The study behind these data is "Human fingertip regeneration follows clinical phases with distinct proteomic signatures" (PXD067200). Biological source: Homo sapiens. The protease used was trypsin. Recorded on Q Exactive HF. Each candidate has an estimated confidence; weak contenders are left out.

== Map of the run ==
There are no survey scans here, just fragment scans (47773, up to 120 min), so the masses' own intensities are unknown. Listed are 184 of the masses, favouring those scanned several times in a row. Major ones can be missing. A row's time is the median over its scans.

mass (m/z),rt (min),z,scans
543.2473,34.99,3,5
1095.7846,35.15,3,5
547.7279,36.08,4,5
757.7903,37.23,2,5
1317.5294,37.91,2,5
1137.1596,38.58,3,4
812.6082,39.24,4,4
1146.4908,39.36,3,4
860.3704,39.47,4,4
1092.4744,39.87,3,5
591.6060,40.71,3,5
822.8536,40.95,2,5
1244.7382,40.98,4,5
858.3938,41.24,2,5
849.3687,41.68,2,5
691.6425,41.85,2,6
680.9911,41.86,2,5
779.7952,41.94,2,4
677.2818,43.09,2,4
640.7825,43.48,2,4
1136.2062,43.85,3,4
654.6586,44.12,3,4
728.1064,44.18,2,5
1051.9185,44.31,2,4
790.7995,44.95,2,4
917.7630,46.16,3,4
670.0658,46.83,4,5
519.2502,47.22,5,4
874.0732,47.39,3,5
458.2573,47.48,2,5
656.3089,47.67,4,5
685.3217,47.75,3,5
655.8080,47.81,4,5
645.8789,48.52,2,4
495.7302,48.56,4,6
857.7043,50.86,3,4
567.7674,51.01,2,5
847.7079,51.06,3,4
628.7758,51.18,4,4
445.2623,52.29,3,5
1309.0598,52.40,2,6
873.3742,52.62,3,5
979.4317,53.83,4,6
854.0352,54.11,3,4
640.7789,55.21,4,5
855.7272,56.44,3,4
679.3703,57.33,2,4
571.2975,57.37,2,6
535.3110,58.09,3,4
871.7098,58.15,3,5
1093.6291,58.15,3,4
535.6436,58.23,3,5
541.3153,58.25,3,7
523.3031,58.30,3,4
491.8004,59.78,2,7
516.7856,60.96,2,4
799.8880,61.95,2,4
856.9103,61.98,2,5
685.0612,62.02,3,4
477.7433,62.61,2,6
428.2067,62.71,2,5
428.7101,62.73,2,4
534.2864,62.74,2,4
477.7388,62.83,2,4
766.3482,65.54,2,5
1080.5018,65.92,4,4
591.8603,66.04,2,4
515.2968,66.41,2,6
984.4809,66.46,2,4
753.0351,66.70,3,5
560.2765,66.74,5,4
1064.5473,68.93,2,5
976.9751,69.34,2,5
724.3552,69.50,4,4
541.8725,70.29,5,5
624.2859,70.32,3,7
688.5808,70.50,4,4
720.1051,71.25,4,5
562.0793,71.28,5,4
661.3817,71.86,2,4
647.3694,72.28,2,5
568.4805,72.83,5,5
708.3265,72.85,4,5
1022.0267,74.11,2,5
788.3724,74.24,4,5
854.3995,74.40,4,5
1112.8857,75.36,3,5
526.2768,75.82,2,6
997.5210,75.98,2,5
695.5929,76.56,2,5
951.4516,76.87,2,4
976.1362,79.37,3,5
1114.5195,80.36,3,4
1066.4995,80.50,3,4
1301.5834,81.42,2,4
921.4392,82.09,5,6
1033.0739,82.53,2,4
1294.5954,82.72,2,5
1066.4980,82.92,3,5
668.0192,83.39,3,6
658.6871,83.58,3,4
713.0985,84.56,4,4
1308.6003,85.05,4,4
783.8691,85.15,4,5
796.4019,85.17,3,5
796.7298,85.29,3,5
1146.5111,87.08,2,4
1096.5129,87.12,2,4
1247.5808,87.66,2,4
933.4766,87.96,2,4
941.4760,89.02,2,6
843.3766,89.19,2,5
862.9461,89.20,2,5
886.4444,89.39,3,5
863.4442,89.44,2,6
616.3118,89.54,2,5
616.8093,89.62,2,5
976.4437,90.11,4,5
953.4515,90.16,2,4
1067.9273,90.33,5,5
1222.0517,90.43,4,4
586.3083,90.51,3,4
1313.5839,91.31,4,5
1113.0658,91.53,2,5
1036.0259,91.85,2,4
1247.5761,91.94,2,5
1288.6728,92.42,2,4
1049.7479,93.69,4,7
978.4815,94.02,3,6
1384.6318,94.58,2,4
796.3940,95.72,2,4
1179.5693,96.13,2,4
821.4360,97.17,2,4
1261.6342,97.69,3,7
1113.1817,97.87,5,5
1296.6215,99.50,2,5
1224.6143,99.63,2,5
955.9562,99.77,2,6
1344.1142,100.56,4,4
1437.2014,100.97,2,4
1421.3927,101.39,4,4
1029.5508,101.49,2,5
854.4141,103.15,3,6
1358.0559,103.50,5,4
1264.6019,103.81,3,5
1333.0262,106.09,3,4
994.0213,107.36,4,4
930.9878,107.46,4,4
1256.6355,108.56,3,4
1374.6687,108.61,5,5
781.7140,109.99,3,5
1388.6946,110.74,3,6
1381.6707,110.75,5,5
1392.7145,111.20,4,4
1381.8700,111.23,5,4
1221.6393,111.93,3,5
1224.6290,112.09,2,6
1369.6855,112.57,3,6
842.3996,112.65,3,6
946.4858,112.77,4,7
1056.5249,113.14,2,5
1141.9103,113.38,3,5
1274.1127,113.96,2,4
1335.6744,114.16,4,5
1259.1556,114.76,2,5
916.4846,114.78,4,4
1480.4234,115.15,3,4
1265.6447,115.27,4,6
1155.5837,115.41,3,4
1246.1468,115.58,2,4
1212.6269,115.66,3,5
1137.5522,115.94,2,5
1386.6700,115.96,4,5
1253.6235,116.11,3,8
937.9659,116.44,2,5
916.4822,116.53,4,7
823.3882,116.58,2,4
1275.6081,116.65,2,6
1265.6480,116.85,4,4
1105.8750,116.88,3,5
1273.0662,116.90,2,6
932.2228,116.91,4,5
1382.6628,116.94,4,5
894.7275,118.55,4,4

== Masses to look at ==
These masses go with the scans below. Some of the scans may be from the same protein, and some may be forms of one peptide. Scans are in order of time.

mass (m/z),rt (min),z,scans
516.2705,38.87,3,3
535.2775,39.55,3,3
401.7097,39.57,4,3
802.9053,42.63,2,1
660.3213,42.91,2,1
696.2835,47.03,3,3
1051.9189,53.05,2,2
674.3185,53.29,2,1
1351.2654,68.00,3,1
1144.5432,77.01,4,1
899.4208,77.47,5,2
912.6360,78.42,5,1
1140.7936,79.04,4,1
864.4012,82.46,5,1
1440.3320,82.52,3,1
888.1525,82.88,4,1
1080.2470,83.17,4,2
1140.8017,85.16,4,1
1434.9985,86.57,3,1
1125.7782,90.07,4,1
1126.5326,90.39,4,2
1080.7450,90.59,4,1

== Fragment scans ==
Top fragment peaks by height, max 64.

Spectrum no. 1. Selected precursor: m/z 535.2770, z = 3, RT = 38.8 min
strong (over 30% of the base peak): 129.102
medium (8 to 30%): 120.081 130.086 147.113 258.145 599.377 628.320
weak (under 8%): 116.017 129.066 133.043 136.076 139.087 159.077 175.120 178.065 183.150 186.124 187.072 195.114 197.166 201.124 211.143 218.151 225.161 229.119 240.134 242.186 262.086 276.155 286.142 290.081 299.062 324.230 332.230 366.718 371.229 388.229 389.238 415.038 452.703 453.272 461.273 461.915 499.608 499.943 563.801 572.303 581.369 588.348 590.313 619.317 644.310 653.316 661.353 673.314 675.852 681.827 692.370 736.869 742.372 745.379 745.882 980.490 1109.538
Assignments:
| m/z | ion |
|---|---|
| 147.11 | y1 +K |
| 276.16 | y2 +E |
| 389.24 | y3 +L |
| 599.38 | y5 +PL |
| 681.83 | y10²⁺ |
| 242.19 | b2 +LK |
| 371.23 | b3 +E |
| 129.10 | y1-H2O |
| 130.09 | y1-NH3 |
| 258.15 | y2-H2O |
| 581.37 | y5-H2O |
| 673.31 | y10-NH3²⁺ |
| 736.87 | y11-H2O²⁺ |
| 225.16 | b2-NH3 |
| 324.23 | internal-PLL |
| 453.27 | internal-PLLE |
| 133.04 | C(cam) immonium |
Interpretation: LKEC(cam)C(cam)EK(cam)PLLEK (55%); else LKEC(cam)C(cam)E(cam)KPLLEK (20%); else none of these (25%)
The site of the modification is ambiguous.

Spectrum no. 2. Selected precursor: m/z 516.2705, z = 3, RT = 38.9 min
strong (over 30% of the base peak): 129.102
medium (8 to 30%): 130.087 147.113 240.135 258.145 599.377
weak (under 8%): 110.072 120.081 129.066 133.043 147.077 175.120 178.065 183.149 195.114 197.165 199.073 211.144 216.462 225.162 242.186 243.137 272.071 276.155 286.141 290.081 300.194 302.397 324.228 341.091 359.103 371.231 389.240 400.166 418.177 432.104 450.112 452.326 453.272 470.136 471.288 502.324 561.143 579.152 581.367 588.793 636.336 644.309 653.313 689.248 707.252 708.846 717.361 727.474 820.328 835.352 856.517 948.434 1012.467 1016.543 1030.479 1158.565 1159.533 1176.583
Assignments:
| m/z | ion |
|---|---|
| 147.11 | y1 +K |
| 276.16 | y2 +E |
| 389.24 | y3 +L |
| 502.32 | y4 +L |
| 599.38 | y5 +P |
| 300.19 | y5²⁺ |
| 727.47 | y6 +K |
| 856.52 | y7 +E |
| 1016.54 | y8 +C(cam) |
| 1176.58 | y9 +C(cam) |
| 588.79 | y9²⁺ |
| 653.31 | y10²⁺ +E |
| 717.36 | y11²⁺ +K |
| 242.19 | b2 +LK |
| 371.23 | b3 +E |
| 820.33 | b6 +C(cam)C(cam)E |
| 948.43 | b7 +K |
| 1158.57 | b9 +PL |
| 636.34 | b10²⁺ +L |
| 129.10 | y1-H2O |
| 130.09 | y1-NH3 |
| 258.15 | y2-H2O |
| 581.37 | y5-H2O |
| 1159.53 | y9-NH3 |
| 644.31 | y10-H2O²⁺ |
| 708.85 | y11-NH3²⁺ |
| 225.16 | b2-NH3 |
| 183.15 | internal-PL-CO |
| 211.14 | internal-PL |
| 243.14 | internal-LE |
| 272.07 | internal-EC(cam)-H2O |
| 290.08 | internal-EC(cam) |
| 324.23 | internal-PLL |
| 400.17 | internal-KEC(cam)-H2O |
| 418.18 | internal-KEC(cam) |
| 432.10 | internal-EC(cam)C(cam)-H2O |
| 450.11 | internal-EC(cam)C(cam) |
| 452.33 | internal-KPLL |
| 453.27 | internal-PLLE |
| 579.15 | internal-EC(cam)C(cam)E |
| 133.04 | C(cam) immonium |
Interpretation: LKEC(cam)C(cam)EKPLLEK (99%)

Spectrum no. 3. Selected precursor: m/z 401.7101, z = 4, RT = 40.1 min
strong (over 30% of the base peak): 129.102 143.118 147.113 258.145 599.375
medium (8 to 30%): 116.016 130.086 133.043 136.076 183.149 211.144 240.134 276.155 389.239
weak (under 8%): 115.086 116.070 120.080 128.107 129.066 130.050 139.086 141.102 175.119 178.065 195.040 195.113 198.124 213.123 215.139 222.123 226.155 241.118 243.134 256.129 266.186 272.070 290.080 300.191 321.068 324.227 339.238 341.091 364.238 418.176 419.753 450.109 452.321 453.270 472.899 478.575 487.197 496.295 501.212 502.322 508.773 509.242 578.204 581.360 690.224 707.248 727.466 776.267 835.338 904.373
Compared with scan 2, this peptide measures about 57.02 Da heavier. The peaks in common include that scan's y1, y2, y3, y4, y5, y5²⁺ and y6.
Assignments:
| m/z | ion |
|---|---|
| 147.11 | y1 +K |
| 276.16 | y2 +E |
| 389.24 | y3 +L |
| 502.32 | y4 +L |
| 599.38 | y5 +P |
| 300.19 | y5²⁺ |
| 727.47 | y6 +K |
| 364.24 | y6²⁺ |
| 508.77 | y8²⁺ +C(cam)E |
| 478.58 | y11³⁺ +KEC(cam) |
| 129.10 | y1-H2O |
| 130.09 | y1-NH3 |
| 258.15 | y2-H2O |
| 581.36 | y5-H2O |
| 419.75 | y7-H2O²⁺ |
| 141.10 | b2-H2O²⁺ |
| 143.12 | a1 |
| 183.15 | internal-PL-CO |
| 211.14 | internal-PL |
| 215.14 | internal-LE-CO |
| 226.16 | internal-KP |
| 243.13 | internal-LE |
| 272.07 | internal-EC(cam)-H2O |
| 290.08 | internal-EC(cam) |
| 321.07 | internal-C(cam)C(cam) |
| 324.23 | internal-PLL |
| 339.24 | internal-KPL |
| 418.18 | internal-KEC(cam) |
| 450.11 | internal-EC(cam)C(cam) |
| 452.32 | internal-KPLL |
| 453.27 | internal-PLLE |
| 578.20 | internal-KEC(cam)C(cam) |
| 133.04 | C(cam) immonium |
Interpretation: (cam)-LKEC(cam)C(cam)EKPLLEK (65%); else LK(cam)EC(cam)C(cam)EKPLLEK (15%); else LKE(cam)C(cam)C(cam)EKPLLEK (5%)
The site of the modification is ambiguous.

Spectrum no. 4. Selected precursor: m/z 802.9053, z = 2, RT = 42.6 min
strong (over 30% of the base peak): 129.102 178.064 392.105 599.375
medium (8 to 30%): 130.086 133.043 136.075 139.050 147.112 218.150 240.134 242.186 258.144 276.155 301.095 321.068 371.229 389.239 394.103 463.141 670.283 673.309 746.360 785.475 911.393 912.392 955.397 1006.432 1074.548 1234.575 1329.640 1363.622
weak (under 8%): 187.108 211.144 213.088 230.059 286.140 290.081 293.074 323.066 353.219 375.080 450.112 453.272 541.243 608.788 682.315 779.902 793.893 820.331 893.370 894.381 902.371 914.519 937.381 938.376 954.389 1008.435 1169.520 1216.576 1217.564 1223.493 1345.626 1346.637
Relative to scan 2, the neutral mass is about 58.01 Da heavier. The peaks in common include that scan's b2, b3, b6, y1, y2, y3 and y5. Moved by the same mass: that scan's b7 to 1006.43, b9 to 1216.58, y6 to 785.48, y7 to 914.52, y8 to 1074.55.
Assignments:
| m/z | ion |
|---|---|
| 147.11 | y1 +K |
| 276.16 | y2 +E |
| 389.24 | y3 +L |
| 599.38 | y5 +PL |
| 785.48 | y6 +K(cm) |
| 914.52 | y7 +E |
| 1074.55 | y8 +C(cam) |
| 1234.58 | y9 +C(cam) |
| 1363.62 | y10 +E |
| 682.32 | y10²⁺ |
| 746.36 | y11²⁺ +K |
| 242.19 | b2 +LK |
| 371.23 | b3 +E |
| 820.33 | b6 +C(cam)C(cam)E |
| 1006.43 | b7 +K(cm) |
| 1216.58 | b9 +PL |
| 608.79 | b9²⁺ |
| 129.10 | y1-H2O |
| 130.09 | y1-NH3 |
| 258.14 | y2-H2O |
| 673.31 | y10-H2O²⁺ |
| 353.22 | b3-H2O |
| 793.89 | parent-H2O²⁺ |
| 211.14 | internal-PL |
| 290.08 | internal-EC(cam) |
| 293.07 | internal-C(cam)C(cam)-CO |
| 321.07 | internal-C(cam)C(cam) |
| 450.11 | internal-EC(cam)C(cam) |
| 453.27 | internal-PLLE |
| 133.04 | C(cam) immonium |
Interpretation: LKEC(cam)C(cam)EK(cm)PLLEK (75%); else none of these (25%)

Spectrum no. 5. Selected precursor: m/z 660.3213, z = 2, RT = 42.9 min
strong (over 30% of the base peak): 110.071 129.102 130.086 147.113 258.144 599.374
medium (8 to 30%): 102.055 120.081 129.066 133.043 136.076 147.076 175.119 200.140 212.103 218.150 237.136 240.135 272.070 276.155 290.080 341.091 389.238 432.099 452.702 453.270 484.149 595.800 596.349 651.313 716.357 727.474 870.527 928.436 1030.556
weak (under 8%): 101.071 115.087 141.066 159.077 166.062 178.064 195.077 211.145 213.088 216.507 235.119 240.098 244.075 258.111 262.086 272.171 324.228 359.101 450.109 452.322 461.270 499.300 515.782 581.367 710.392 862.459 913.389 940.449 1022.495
Relative to scan 2, this peptide measures about 227.16 Da lighter. Recurring here: that scan's y1, y2, y3, y5 and y6.
Assignments:
| m/z | ion |
|---|---|
| 147.11 | y1 +K |
| 276.16 | y2 +E |
| 389.24 | y3 +L |
| 599.37 | y5 +PL |
| 727.47 | y6 +K |
| 870.53 | y7 +E(me) |
| 1030.56 | y8 +C(cam) |
| 515.78 | y8²⁺ |
| 595.80 | y9²⁺ +C(cam) |
| 290.08 | b2 +EC(cam) |
| 450.11 | b3 +C(cam) |
| 129.10 | y1-H2O |
| 130.09 | y1-NH3 |
| 258.14 | y2-H2O |
| 581.37 | y5-H2O |
| 272.07 | b2-H2O |
| 432.10 | b3-H2O |
| 913.39 | b7-H2O |
| 102.06 | a1 |
| 262.09 | a2 |
| 651.31 | parent-H2O²⁺ |
| 211.15 | internal-PL |
| 324.23 | internal-PLL |
| 452.32 | internal-KPLL |
| 453.27 | internal-PLLE |
| 133.04 | C(cam) immonium |
Interpretation: EC(cam)C(cam)E(me)KPLLEK (90%)

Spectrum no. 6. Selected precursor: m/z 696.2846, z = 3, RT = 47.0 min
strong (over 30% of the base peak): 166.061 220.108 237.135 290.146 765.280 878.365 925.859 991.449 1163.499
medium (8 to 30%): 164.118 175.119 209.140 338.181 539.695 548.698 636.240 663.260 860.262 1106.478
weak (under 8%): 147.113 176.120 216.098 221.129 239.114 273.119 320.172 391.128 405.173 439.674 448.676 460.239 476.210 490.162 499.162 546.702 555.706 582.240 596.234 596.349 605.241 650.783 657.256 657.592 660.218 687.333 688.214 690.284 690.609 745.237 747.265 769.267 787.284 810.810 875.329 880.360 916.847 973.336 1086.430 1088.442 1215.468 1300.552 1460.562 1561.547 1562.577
Assignments:
| m/z | ion |
|---|---|
| 175.12 | y1 +R |
| 290.15 | y2 +D |
| 405.17 | y3 +D |
| 476.21 | y4 +A |
| 636.24 | y5 +C(cam) |
| 765.28 | y6 +E |
| 878.37 | y7 +L |
| 991.45 | y8 +L |
| 1106.48 | y9 +D |
| 1163.50 | y10 +G |
| 1300.55 | y11 +H |
| 650.78 | y11²⁺ |
| 810.81 | y13²⁺ +C(cam)C(cam) |
| 875.33 | y14²⁺ +E |
| 925.86 | y15²⁺ +T |
| 663.26 | y16³⁺ +H |
| 237.14 | b2 +VH |
| 338.18 | b3 +T |
| 787.28 | b6 +EC(cam)C(cam) |
| 548.70 | b9²⁺ +HGD |
| 605.24 | b10²⁺ +L |
| 273.12 | y2-NH3 |
| 747.27 | y6-H2O |
| 916.85 | y15-H2O²⁺ |
| 320.17 | b3-H2O |
| 769.27 | b6-H2O |
| 539.70 | b9-H2O²⁺ |
| 596.23 | b10-H2O²⁺ |
| 209.14 | a2 |
| 690.28 | parent-H2O³⁺ |
| 690.61 | parent-NH3³⁺ |
| 239.11 | internal-HT |
| 391.13 | internal-TEC(cam) |
Interpretation: VHTEC(cam)C(cam)HGDLLEC(cam)ADDR (99%)

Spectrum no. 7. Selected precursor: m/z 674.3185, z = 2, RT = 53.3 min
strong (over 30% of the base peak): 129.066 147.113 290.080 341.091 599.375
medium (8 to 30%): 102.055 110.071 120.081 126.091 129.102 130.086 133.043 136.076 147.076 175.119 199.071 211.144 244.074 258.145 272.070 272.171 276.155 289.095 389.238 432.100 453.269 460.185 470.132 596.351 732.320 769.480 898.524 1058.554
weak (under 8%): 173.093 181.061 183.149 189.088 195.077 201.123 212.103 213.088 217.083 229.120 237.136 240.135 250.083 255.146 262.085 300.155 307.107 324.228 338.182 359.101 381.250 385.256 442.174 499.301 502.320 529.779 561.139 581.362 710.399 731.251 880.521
Relative to scan 5, this peptide measures about 27.99 Da heavier. Shared peaks include scan 5's b2, y1, y2, y3 and y5. Shifted by that mass, divided by the ion's charge: that scan's y7 to 898.52, y8 to 1058.55, y8²⁺ to 529.78.
Assignments:
| m/z | ion |
|---|---|
| 147.11 | y1 +K |
| 276.16 | y2 +E |
| 389.24 | y3 +L |
| 502.32 | y4 +L |
| 599.38 | y5 +P |
| 769.48 | y6 +K(ac) |
| 898.52 | y7 +E |
| 1058.55 | y8 +C(cam) |
| 529.78 | y8²⁺ |
| 290.08 | b2 +EC(cam) |
| 129.10 | y1-H2O |
| 130.09 | y1-NH3 |
| 258.15 | y2-H2O |
| 581.36 | y5-H2O |
| 880.52 | y7-H2O |
| 272.07 | b2-H2O |
| 432.10 | b3-H2O |
| 561.14 | b4-H2O |
| 731.25 | b5-H2O |
| 102.06 | a1 |
| 262.09 | a2 |
| 183.15 | internal-PL-CO |
| 211.14 | internal-PL |
| 300.16 | internal-EK(ac) |
| 324.23 | internal-PLL |
| 381.25 | internal-K(ac)PL |
| 442.17 | internal-C(cam)EK(ac)-H2O |
| 453.27 | internal-PLLE |
| 460.19 | internal-C(cam)EK(ac) |
| 126.09 | K(ac)-NH3 immonium |
| 133.04 | C(cam) immonium |
Interpretation: EC(cam)C(cam)EK(ac)PLLEK (90%)

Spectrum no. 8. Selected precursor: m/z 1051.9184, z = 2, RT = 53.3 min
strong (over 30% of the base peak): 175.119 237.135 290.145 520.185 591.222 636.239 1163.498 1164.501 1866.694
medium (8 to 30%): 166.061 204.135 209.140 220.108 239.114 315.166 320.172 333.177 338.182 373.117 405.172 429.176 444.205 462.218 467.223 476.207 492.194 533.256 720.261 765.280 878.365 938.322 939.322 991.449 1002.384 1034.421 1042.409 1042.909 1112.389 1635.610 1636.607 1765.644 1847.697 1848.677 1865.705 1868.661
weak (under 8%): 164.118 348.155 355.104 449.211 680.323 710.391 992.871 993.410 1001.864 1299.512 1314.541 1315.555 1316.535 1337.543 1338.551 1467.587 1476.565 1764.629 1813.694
Compared with scan 6, the neutral mass is about 15.99 Da heavier. Shared peaks include that scan's y2, y3, y4, y5, y6, y7, y8 and y10. Moved by the same mass: that scan's y11 to 1316.54.
Assignments:
| m/z | ion |
|---|---|
| 175.12 | y1 +R |
| 290.15 | y2 +D |
| 405.17 | y3 +D |
| 476.21 | y4 +A |
| 636.24 | y5 +C(cam) |
| 765.28 | y6 +E |
| 878.37 | y7 +L |
| 991.45 | y8 +L |
| 1163.50 | y10 +GD |
| 1316.54 | y11 +H(ox) |
| 1476.57 | y12 +C(cam) |
| 1636.61 | y13 +C(cam) |
| 1765.64 | y14 +E |
| 1866.69 | y15 +T |
| 1002.38 | y16²⁺ +H |
| 237.14 | b2 +VH |
| 338.18 | b3 +T |
| 467.22 | b4 +E |
| 1112.39 | b9 |
| 1338.55 | b11 +LL |
| 1467.59 | b12 +E |
| 1813.69 | b15 +C(cam)AD |
| 1299.51 | y11-NH3 |
| 1848.68 | y15-H2O |
| 320.17 | b3-H2O |
| 449.21 | b4-H2O |
| 209.14 | a2 |
| 1042.91 | parent-H2O²⁺ |
| 239.11 | internal-HT |
| 1164.50 | y10 13C |
Interpretation: VHTEC(cam)C(cam)H(ox)GDLLEC(cam)ADDR (90%)

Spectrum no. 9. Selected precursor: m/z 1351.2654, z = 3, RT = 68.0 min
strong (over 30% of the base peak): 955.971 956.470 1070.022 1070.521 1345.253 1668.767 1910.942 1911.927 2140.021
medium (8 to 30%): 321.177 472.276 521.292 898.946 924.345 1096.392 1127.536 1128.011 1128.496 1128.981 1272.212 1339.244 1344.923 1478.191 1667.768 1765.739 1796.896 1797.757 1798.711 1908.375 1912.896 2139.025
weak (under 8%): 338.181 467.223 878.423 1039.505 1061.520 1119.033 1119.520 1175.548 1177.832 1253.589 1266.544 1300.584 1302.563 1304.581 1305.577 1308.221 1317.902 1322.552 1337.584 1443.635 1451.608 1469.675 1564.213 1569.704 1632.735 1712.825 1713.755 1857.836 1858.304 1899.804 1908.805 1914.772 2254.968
Assignments:
| m/z | ion |
|---|---|
| 321.18 | y3 +SSK |
| 521.29 | y5 +SI |
| 878.42 | y8 +NQD |
| 1443.64 | y12 |
| 1912.90 | y16 |
| 1070.52 | y18²⁺ +RA |
| 1857.84 | y31²⁺ |
| 338.18 | b3 +VHT |
| 467.22 | b4 +E |
| 924.35 | b7 +C(cam)C(cam)H |
| 1096.39 | b9 +GD |
| 1322.55 | b11 +LL |
| 1451.61 | b12 +E |
| 1667.77 | y14-NH3 |
| 1061.52 | y18-H2O²⁺ |
| 1119.03 | y19-H2O²⁺ |
| 1119.52 | y19-NH3²⁺ |
| 1469.68 | y25-H2O²⁺ |
| 1899.80 | y32-NH3²⁺ |
| 1345.25 | parent-H2O³⁺ |
| 1668.77 | y14-NH3 13C |
Interpretation: VHTEC(cam)C(cam)HGDLLEC(cam)ADDRADLAK(me3)YIC(cam)ENQDSISSK (35%); else none of these (65%)

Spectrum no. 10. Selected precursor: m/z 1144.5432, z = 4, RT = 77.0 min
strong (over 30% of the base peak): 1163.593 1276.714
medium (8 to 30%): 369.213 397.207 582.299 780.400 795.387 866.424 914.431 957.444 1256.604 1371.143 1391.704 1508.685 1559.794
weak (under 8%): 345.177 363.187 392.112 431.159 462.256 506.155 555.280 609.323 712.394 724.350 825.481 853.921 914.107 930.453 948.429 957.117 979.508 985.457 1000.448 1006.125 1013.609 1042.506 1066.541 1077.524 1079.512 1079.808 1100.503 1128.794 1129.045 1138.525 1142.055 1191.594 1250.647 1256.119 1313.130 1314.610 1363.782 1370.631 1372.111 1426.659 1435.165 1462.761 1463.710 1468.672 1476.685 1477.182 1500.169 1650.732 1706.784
Assignments:
| m/z | ion |
|---|---|
| 363.19 | y3 +ESK |
| 462.26 | y4 +V |
| 609.32 | y5 +F |
| 724.35 | y6 +D |
| 795.39 | y7 +A |
| 866.42 | y8 +A |
| 979.51 | y9 +L |
| 1066.54 | y10 +S |
| 1163.59 | y11 +P |
| 582.30 | y11²⁺ |
| 1391.70 | y13 +DL |
| 1462.76 | y14 +A |
| 1559.79 | y15 +P |
| 780.40 | y15²⁺ |
| 853.92 | y16²⁺ +M(ox) |
| 948.43 | b7 |
| 985.46 | b15²⁺ |
| 1077.52 | b17²⁺ +IA |
| 1142.06 | b18²⁺ +E |
| 1191.59 | b19²⁺ +V |
| 1256.12 | b20²⁺ +E |
| 1313.13 | b21²⁺ +N |
| 1370.63 | b22²⁺ +D |
| 914.11 | b22³⁺ |
| 1435.17 | b23²⁺ +E |
| 957.12 | b23³⁺ |
| 1508.69 | b24²⁺ +M(ox) |
| 1006.13 | b24³⁺ |
| 1100.50 | b27³⁺ +PAD |
| 1706.78 | b28²⁺ +L |
| 345.18 | y3-H2O |
| 1138.53 | y21-NH3²⁺ |
| 1426.66 | b23-NH3²⁺ |
| 1500.17 | b24-NH3²⁺ |
| 369.21 | internal-PSLA |
| 392.11 | internal-DEM(ox) |
| 397.21 | internal-PADL |
| 431.16 | internal-M(ox)PAD |
| 506.16 | internal-NDEM(ox) |
| 555.28 | internal-PSLAAD |
| 957.44 | b23³⁺ 13C |
| 1371.14 | b22²⁺ 13C |
Interpretation: LKEC(cam)C(cam)EKPLLEK(cam)SHC(cam)IAEVENDEM(ox)PADLPSLAADFVESK (30%); else LKEC(cam)C(cam)EKPLLEKSH(cam)C(cam)IAEVENDEM(ox)PADLPSLAADFVESK (25%); else LKEC(cam)C(cam)EKPLLE(cam)KSHC(cam)IAEVENDEM(ox)PADLPSLAADFVESK (10%); else none of these (35%)
The site of the modification is ambiguous.

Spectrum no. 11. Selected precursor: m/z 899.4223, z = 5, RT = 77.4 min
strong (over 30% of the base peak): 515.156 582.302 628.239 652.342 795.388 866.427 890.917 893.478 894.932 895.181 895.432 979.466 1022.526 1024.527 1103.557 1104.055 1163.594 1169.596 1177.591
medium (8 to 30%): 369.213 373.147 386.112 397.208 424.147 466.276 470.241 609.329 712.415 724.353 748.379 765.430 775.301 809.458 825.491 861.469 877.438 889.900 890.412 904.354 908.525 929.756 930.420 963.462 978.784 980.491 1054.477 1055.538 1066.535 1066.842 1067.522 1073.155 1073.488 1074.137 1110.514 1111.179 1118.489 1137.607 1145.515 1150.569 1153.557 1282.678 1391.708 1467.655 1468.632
Assignments:
| m/z | ion |
|---|---|
| 609.33 | y5 |
| 724.35 | y6 +D |
| 795.39 | y7 +A |
| 866.43 | y8 +A |
| 1066.54 | y10 +SL |
| 1163.59 | y11 +P |
| 582.30 | y11²⁺ |
| 1391.71 | y13 +DL |
| 1467.66 | b24²⁺ |
| 978.78 | b24³⁺ |
| 1073.16 | b27³⁺ +PAD |
| 369.21 | internal-PSLA |
| 397.21 | internal-PADL |
| 1073.49 | b27³⁺ 13C |
Interpretation: LKEC(triox)C(cam)EKPLLEKSHC(cam)IAEVENDEMPADLPSLAADFVESK (30%); else none of these (70%)

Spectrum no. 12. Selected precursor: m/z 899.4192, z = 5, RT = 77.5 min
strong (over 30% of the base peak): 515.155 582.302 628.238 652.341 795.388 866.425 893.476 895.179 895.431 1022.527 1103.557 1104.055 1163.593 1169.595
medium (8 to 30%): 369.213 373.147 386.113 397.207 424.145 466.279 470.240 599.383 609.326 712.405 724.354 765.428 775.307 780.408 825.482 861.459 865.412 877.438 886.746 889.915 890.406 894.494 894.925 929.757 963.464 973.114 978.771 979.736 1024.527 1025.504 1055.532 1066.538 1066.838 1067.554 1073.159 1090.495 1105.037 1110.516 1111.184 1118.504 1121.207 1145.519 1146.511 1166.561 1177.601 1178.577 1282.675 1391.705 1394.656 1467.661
Assignments:
| m/z | ion |
|---|---|
| 609.33 | y5 |
| 724.35 | y6 +D |
| 795.39 | y7 +A |
| 866.43 | y8 +A |
| 1066.54 | y10 +SL |
| 1163.59 | y11 +P |
| 582.30 | y11²⁺ |
| 1391.71 | y13 +DL |
| 780.41 | y15²⁺ +PA |
| 1467.66 | b24²⁺ |
| 978.77 | b24³⁺ |
| 369.21 | internal-PSLA |
| 397.21 | internal-PADL |
Interpretation: LKEC(triox)C(cam)EKPLLEKSHC(cam)IAEVENDEMPADLPSLAADFVESK (30%); else none of these (70%)

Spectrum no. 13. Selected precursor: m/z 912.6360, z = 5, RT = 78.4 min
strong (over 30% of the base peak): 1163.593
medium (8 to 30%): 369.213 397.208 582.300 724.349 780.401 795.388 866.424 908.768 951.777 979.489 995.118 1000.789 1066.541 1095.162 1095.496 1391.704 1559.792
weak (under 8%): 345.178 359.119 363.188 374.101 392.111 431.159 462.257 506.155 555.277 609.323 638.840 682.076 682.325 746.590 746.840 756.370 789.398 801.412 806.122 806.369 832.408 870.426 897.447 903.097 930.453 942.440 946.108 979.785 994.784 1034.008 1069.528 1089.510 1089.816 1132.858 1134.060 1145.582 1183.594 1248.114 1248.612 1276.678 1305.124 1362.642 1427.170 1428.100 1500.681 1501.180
Assignments: none made
Interpretation: not identified

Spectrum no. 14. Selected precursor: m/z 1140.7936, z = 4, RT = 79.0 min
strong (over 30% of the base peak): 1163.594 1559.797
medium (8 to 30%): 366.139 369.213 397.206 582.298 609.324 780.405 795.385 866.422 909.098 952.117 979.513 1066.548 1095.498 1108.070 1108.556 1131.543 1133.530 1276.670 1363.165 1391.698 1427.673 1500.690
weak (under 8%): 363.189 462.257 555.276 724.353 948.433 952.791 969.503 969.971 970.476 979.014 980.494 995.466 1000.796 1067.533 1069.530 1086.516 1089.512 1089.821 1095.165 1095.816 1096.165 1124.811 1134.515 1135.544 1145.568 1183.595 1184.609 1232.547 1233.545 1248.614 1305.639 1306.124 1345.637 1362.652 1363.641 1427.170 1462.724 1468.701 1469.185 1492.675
Assignments: none made
Interpretation: none found

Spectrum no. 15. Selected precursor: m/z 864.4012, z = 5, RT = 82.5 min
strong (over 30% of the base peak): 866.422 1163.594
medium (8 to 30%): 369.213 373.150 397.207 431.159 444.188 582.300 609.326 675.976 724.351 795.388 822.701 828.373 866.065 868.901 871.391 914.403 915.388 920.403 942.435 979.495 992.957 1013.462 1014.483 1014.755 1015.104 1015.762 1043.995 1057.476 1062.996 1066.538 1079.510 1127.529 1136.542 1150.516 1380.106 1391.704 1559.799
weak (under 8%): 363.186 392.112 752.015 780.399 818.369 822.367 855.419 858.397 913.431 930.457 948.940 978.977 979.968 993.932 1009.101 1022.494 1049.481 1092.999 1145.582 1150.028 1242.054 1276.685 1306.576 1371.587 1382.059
Assignments: none made
Interpretation: unknown

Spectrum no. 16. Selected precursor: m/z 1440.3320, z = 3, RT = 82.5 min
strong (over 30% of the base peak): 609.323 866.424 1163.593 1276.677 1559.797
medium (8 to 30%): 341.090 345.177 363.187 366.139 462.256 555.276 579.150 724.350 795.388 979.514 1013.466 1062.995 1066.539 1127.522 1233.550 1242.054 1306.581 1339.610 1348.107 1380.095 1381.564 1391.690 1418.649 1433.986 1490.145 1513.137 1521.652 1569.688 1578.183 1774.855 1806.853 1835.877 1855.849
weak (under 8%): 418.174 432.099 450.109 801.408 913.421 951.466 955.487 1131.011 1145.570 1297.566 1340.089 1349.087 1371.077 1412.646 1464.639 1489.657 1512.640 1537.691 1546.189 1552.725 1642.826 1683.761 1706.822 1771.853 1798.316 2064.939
Assignments:
| m/z | ion |
|---|---|
| 363.19 | y3 +ESK |
| 462.26 | y4 +V |
| 609.32 | y5 +F |
| 724.35 | y6 +D |
| 795.39 | y7 +A |
| 866.42 | y8 +A |
| 979.51 | y9 +L |
| 1066.54 | y10 +S |
| 1163.59 | y11 +P |
| 1276.68 | y12 +L |
| 1391.69 | y13 +D |
| 1559.80 | y15 +PA |
| 1706.82 | y16 +M(ox) |
| 1835.88 | y17 +E |
| 2064.94 | y19 +ND |
| 1806.85 | y32²⁺ |
| 450.11 | b3 +EC(cam)C(cam) |
| 579.15 | b4 +E |
| 1464.64 | b24²⁺ |
| 1798.32 | b31²⁺ |
| 1855.85 | b32²⁺ +D |
| 345.18 | y3-H2O |
| 1145.57 | y11-H2O |
| 1642.83 | y16-CH4SO |
| 432.10 | b3-H2O |
| 1233.55 | b20-H2O²⁺ |
| 1513.14 | b25-H2O²⁺ |
| 1569.69 | b26-H2O²⁺ |
| 418.17 | internal-C(cam)EK |
| 555.28 | internal-PSLAAD |
Interpretation: EC(cam)C(cam)EKPLLEK(me3)SHC(cam)IAEVENDEM(ox)PADLPSLAADFVESK (55%); else EC(cam)C(cam)EK(me3)PLLEKSHC(cam)IAEVENDEM(ox)PADLPSLAADFVESK (10%); else none of these (35%)
The site of the modification is ambiguous.

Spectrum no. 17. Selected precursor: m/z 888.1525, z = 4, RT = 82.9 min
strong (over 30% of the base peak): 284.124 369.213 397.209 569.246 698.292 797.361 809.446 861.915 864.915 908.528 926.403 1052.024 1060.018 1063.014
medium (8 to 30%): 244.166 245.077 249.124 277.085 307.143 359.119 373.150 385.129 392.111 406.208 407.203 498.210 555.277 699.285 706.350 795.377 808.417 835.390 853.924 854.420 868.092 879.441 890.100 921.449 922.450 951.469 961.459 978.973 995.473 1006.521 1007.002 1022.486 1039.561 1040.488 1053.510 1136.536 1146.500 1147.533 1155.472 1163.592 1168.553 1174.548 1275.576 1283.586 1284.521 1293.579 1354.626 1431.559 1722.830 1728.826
Assignments:
| m/z | ion |
|---|---|
| 307.14 | y2 +C(cam)K |
| 406.21 | y3 +V |
| 706.35 | y5 +K(cam)D |
| 1168.55 | y9 |
| 1283.59 | y10 +D |
| 1354.63 | y11 +A |
| 1722.83 | y15 |
| 861.92 | y15²⁺ |
| 1060.02 | y19²⁺ |
| 385.13 | b3 +SHC(cam) |
| 498.21 | b4 +I |
| 569.25 | b5 +A |
| 698.29 | b6 +E |
| 797.36 | b7 +V |
| 926.40 | b8 +E |
| 1155.47 | b10 +ND |
| 1284.52 | b11 +E |
| 1431.56 | b12 +M(ox) |
| 284.12 | internal-PAD |
| 359.12 | internal-END |
| 369.21 | internal-PSLA |
| 392.11 | internal-DEM(ox) |
| 397.21 | internal-PADL |
| 555.28 | internal-PSLAAD |
Interpretation: SHC(cam)IAEVENDEM(ox)PADLPSLAADFVESK(cam)DVC(cam)K (50%); else SHC(cam)IAEVENDEM(ox)PADLPSLAADFVESKD(cam)VC(cam)K (20%); else none of these (30%)
The site of the modification is ambiguous.

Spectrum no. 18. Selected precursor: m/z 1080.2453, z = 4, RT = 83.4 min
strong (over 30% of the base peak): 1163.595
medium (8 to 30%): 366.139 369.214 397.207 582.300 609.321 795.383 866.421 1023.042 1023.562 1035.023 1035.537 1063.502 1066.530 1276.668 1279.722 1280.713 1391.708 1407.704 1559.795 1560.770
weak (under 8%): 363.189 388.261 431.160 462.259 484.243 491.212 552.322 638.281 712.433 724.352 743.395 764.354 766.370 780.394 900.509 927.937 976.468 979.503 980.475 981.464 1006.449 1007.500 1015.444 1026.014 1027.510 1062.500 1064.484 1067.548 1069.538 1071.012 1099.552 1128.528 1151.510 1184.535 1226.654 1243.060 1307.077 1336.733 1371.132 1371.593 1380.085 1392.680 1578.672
Assignments: none made
Interpretation: unknown

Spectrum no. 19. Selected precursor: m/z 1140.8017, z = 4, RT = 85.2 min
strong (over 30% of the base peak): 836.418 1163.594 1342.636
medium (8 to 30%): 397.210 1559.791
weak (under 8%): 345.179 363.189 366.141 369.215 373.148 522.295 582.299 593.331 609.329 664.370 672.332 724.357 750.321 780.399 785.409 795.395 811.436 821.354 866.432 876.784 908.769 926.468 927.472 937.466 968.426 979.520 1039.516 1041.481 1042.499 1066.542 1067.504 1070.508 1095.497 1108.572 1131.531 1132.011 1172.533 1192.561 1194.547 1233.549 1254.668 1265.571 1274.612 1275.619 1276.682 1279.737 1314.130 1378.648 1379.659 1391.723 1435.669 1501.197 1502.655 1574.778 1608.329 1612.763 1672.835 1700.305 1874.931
Assignments:
| m/z | ion |
|---|---|
| 363.19 | y3 +ESK |
| 609.33 | y5 +FV |
| 724.36 | y6 +D |
| 795.40 | y7 +A |
| 866.43 | y8 +A |
| 979.52 | y9 +L |
| 1066.54 | y10 +S |
| 1163.59 | y11 +P |
| 582.30 | y11²⁺ |
| 1276.68 | y12 +L |
| 1391.72 | y13 +D |
| 1559.79 | y15 +PA |
| 780.40 | y15²⁺ |
| 968.43 | y26³⁺ |
| 1501.20 | b24²⁺ |
| 1095.50 | b27³⁺ +PAD |
| 1194.55 | b30³⁺ +LPS |
| 345.18 | y3-H2O |
| 1070.51 | b8-NH3 |
| 369.22 | internal-PSLA |
| 397.21 | internal-PADL |
Interpretation: LK(me3)EC(cam)C(cam)EKPLLEKSHC(cam)IAEVENDEM(ox)PADLPSLAADFVESK (10%); else LKEC(cam)C(cam)EK(me3)PLLEKSHC(cam)IAEVENDEM(ox)PADLPSLAADFVESK (10%); else LKEC(cam)C(cam)EKPLLEK(me3)SHC(cam)IAEVENDEM(ox)PADLPSLAADFVESK (10%); else none of these (70%)
The site of the modification is ambiguous.

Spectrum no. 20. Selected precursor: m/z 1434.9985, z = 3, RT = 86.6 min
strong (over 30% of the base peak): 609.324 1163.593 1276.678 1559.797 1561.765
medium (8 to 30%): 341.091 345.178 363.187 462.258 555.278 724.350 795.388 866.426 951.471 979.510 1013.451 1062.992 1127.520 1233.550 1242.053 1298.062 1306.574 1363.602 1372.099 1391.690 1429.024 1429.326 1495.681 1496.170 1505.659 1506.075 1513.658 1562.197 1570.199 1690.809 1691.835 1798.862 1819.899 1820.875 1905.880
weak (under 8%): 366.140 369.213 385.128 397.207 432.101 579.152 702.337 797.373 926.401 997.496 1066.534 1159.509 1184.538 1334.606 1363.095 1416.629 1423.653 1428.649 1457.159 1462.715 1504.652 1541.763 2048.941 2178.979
Assignments:
| m/z | ion |
|---|---|
| 363.19 | y3 +ESK |
| 462.26 | y4 +V |
| 609.32 | y5 +F |
| 724.35 | y6 +D |
| 795.39 | y7 +A |
| 866.43 | y8 +A |
| 979.51 | y9 +L |
| 1066.53 | y10 +S |
| 1163.59 | y11 +P |
| 1276.68 | y12 +L |
| 1391.69 | y13 +D |
| 1559.80 | y15 +PA |
| 2048.94 | y19 |
| 1798.86 | y32²⁺ |
| 579.15 | b4 |
| 1159.51 | b9 |
| 345.18 | y3-H2O |
| 432.10 | b3-H2O |
| 1013.45 | b8-NH3 |
| 1233.55 | b20-H2O²⁺ |
| 1363.60 | b22-H2O²⁺ |
| 1505.66 | b25-NH3²⁺ |
| 1562.20 | b26-NH3²⁺ |
| 1429.33 | parent-NH3³⁺ |
| 369.21 | internal-PSLA |
| 385.13 | internal-SHC(cam) |
| 397.21 | internal-PADL |
| 555.28 | internal-PSLAAD |
Interpretation: EC(cam)C(cam)EKPLLEK(me3)SHC(cam)IAEVENDEMPADLPSLAADFVESK (75%); else none of these (25%)

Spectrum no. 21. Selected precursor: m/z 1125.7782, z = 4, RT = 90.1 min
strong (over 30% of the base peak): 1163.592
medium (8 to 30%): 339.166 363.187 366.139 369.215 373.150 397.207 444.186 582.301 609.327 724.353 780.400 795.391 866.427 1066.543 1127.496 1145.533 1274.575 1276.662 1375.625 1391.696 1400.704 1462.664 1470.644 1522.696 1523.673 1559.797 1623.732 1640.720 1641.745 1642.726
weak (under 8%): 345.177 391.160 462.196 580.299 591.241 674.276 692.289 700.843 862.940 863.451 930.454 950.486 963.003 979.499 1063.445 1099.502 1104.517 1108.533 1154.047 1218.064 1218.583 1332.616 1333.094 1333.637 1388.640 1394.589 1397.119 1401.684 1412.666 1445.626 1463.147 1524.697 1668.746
Assignments: none made
Interpretation: no reliable match

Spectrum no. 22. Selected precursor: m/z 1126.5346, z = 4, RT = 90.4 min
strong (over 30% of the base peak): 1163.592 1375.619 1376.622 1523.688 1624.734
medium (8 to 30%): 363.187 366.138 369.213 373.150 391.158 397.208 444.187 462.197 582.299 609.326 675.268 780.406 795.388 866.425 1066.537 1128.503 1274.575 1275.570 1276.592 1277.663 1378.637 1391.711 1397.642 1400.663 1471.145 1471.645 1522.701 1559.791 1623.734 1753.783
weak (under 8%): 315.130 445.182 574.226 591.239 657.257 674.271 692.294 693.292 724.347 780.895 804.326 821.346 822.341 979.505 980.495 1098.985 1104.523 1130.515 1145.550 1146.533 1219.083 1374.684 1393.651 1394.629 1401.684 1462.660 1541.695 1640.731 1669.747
Assignments:
| m/z | ion |
|---|---|
| 363.19 | y3 +ESK |
| 609.33 | y5 +FV |
| 724.35 | y6 +D |
| 795.39 | y7 +A |
| 866.43 | y8 +A |
| 979.51 | y9 +L |
| 1066.54 | y10 +S |
| 1163.59 | y11 +P |
| 582.30 | y11²⁺ |
| 1391.71 | y13 +DL |
| 1559.79 | y15 +PA |
| 780.41 | y15²⁺ |
| 1375.62 | y25²⁺ |
| 1374.68 | y13-NH3 |
| 1130.52 | y21-NH3²⁺ |
| 1104.52 | b18-H2O²⁺ |
| 1219.08 | b20-NH3²⁺ |
| 1397.64 | b23-H2O²⁺ |
| 1753.78 | b30-NH3²⁺ |
| 369.21 | internal-PSLA |
| 397.21 | internal-PADL |
Interpretation: LKEC(cam)C(cam)EKPLLEKSHC(cam)IAEVENDEMPADLPSLAADFVESK as its M+1 isotope (35%); else LKEC(cam)C(cam)EKPLLEKSHC(cam)IAEVEN(deam)DEMPADLPSLAADFVESK (25%); else none of these (40%)
Deamidation and a 13C precursor both add about 1 Da.

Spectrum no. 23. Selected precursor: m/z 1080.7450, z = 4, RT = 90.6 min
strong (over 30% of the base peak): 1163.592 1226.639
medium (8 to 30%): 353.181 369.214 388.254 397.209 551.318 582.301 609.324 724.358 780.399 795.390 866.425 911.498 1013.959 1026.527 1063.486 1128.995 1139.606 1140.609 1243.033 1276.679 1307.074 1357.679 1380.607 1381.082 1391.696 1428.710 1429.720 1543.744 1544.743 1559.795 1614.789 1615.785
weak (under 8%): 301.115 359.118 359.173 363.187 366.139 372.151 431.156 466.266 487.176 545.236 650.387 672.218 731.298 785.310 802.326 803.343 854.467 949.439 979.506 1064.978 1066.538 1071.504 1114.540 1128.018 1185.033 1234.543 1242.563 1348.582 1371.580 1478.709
Assignments:
| m/z | ion |
|---|---|
| 363.19 | y3 +ESK |
| 609.32 | y5 +FV |
| 724.36 | y6 +D |
| 795.39 | y7 +A |
| 866.43 | y8 +A |
| 979.51 | y9 +L |
| 1066.54 | y10 +S |
| 1163.59 | y11 +P |
| 582.30 | y11²⁺ |
| 1276.68 | y12 +L |
| 1391.70 | y13 +D |
| 1559.80 | y15 +PA |
| 780.40 | y15²⁺ |
| 1243.03 | b20²⁺ |
| 1381.08 | b22²⁺ +EM(ox) |
| 359.12 | internal-END |
| 369.21 | internal-PSLA |
| 397.21 | internal-PADL |
| 431.16 | internal-M(ox)PAD |
Interpretation: (carb)-EC(cam)C(cam)EKPLLEKSHC(cam)IAEVENDEM(ox)PADLPSLAADFVESK (15%); else EC(cam)C(cam)EK(carb)PLLEKSHC(cam)IAEVENDEM(ox)PADLPSLAADFVESK (15%); else EC(cam)C(cam)EKPLLEK(carb)SHC(cam)IAEVENDEM(ox)PADLPSLAADFVESK (5%); else none of these (65%)
The site of the modification is ambiguous.

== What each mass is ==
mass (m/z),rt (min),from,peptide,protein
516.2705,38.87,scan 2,LKEC(cam)C(cam)EKPLLEK,ALB
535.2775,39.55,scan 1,LKEC(cam)C(cam)EK(cam)PLLEK (uncertain),"ALB, if the peptide is right"
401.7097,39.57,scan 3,(cam)-LKEC(cam)C(cam)EKPLLEK (site uncertain),ALB
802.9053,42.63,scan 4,LKEC(cam)C(cam)EK(cm)PLLEK (uncertain),"ALB, if the peptide is right"
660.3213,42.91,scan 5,EC(cam)C(cam)E(me)KPLLEK,ALB
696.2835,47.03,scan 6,VHTEC(cam)C(cam)HGDLLEC(cam)ADDR,ALB
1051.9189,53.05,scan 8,VHTEC(cam)C(cam)H(ox)GDLLEC(cam)ADDR,ALB
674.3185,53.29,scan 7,EC(cam)C(cam)EK(ac)PLLEK,ALB
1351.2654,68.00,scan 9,VHTEC(cam)C(cam)HGDLLEC(cam)ADDRADLAK(me3)YIC(cam)ENQDSISSK (only a guess),"ALB, if the peptide is right"
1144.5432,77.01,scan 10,LKEC(cam)C(cam)EKPLLEK(cam)SHC(cam)IAEVENDEM(ox)PADLPSLAADFVESK (only a guess),"ALB, if the peptide is right"
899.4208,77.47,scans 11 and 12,LKEC(triox)C(cam)EKPLLEKSHC(cam)IAEVENDEMPADLPSLAADFVESK (only a guess),"ALB, if the peptide is right"
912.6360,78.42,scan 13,unassigned,-
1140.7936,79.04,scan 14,unassigned,-
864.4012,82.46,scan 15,unassigned,-
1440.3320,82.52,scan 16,EC(cam)C(cam)EKPLLEK(me3)SHC(cam)IAEVENDEM(ox)PADLPSLAADFVESK (uncertain),"ALB, if the peptide is right"
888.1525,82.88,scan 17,SHC(cam)IAEVENDEM(ox)PADLPSLAADFVESK(cam)DVC(cam)K (uncertain),"ALB, if the peptide is right"
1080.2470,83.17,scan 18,unassigned,-
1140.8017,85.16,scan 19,LK(me3)EC(cam)C(cam)EKPLLEKSHC(cam)IAEVENDEM(ox)PADLPSLAADFVESK (only a guess),"ALB, if the peptide is right"
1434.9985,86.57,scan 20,EC(cam)C(cam)EKPLLEK(me3)SHC(cam)IAEVENDEMPADLPSLAADFVESK (uncertain),"ALB, if the peptide is right"
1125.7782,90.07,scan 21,unassigned,-
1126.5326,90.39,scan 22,LKEC(cam)C(cam)EKPLLEKSHC(cam)IAEVENDEMPADLPSLAADFVESK as its M+1 isotope (only a guess),"ALB, if the peptide is right"
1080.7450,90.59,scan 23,(carb)-EC(cam)C(cam)EKPLLEKSHC(cam)IAEVENDEM(ox)PADLPSLAADFVESK (only a guess),"ALB, if the peptide is right"

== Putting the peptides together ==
- Scans 2, 3, 5, 6, 7 and 8: 3 peptides of Albumin (ALB, P02768). These scans cover residues 265-281 and 299-310 of its 609 residues. Scans 1, 4, 9, 10, 11, 12, 16, 17, 19, 20, 22 and 23 may belong here too.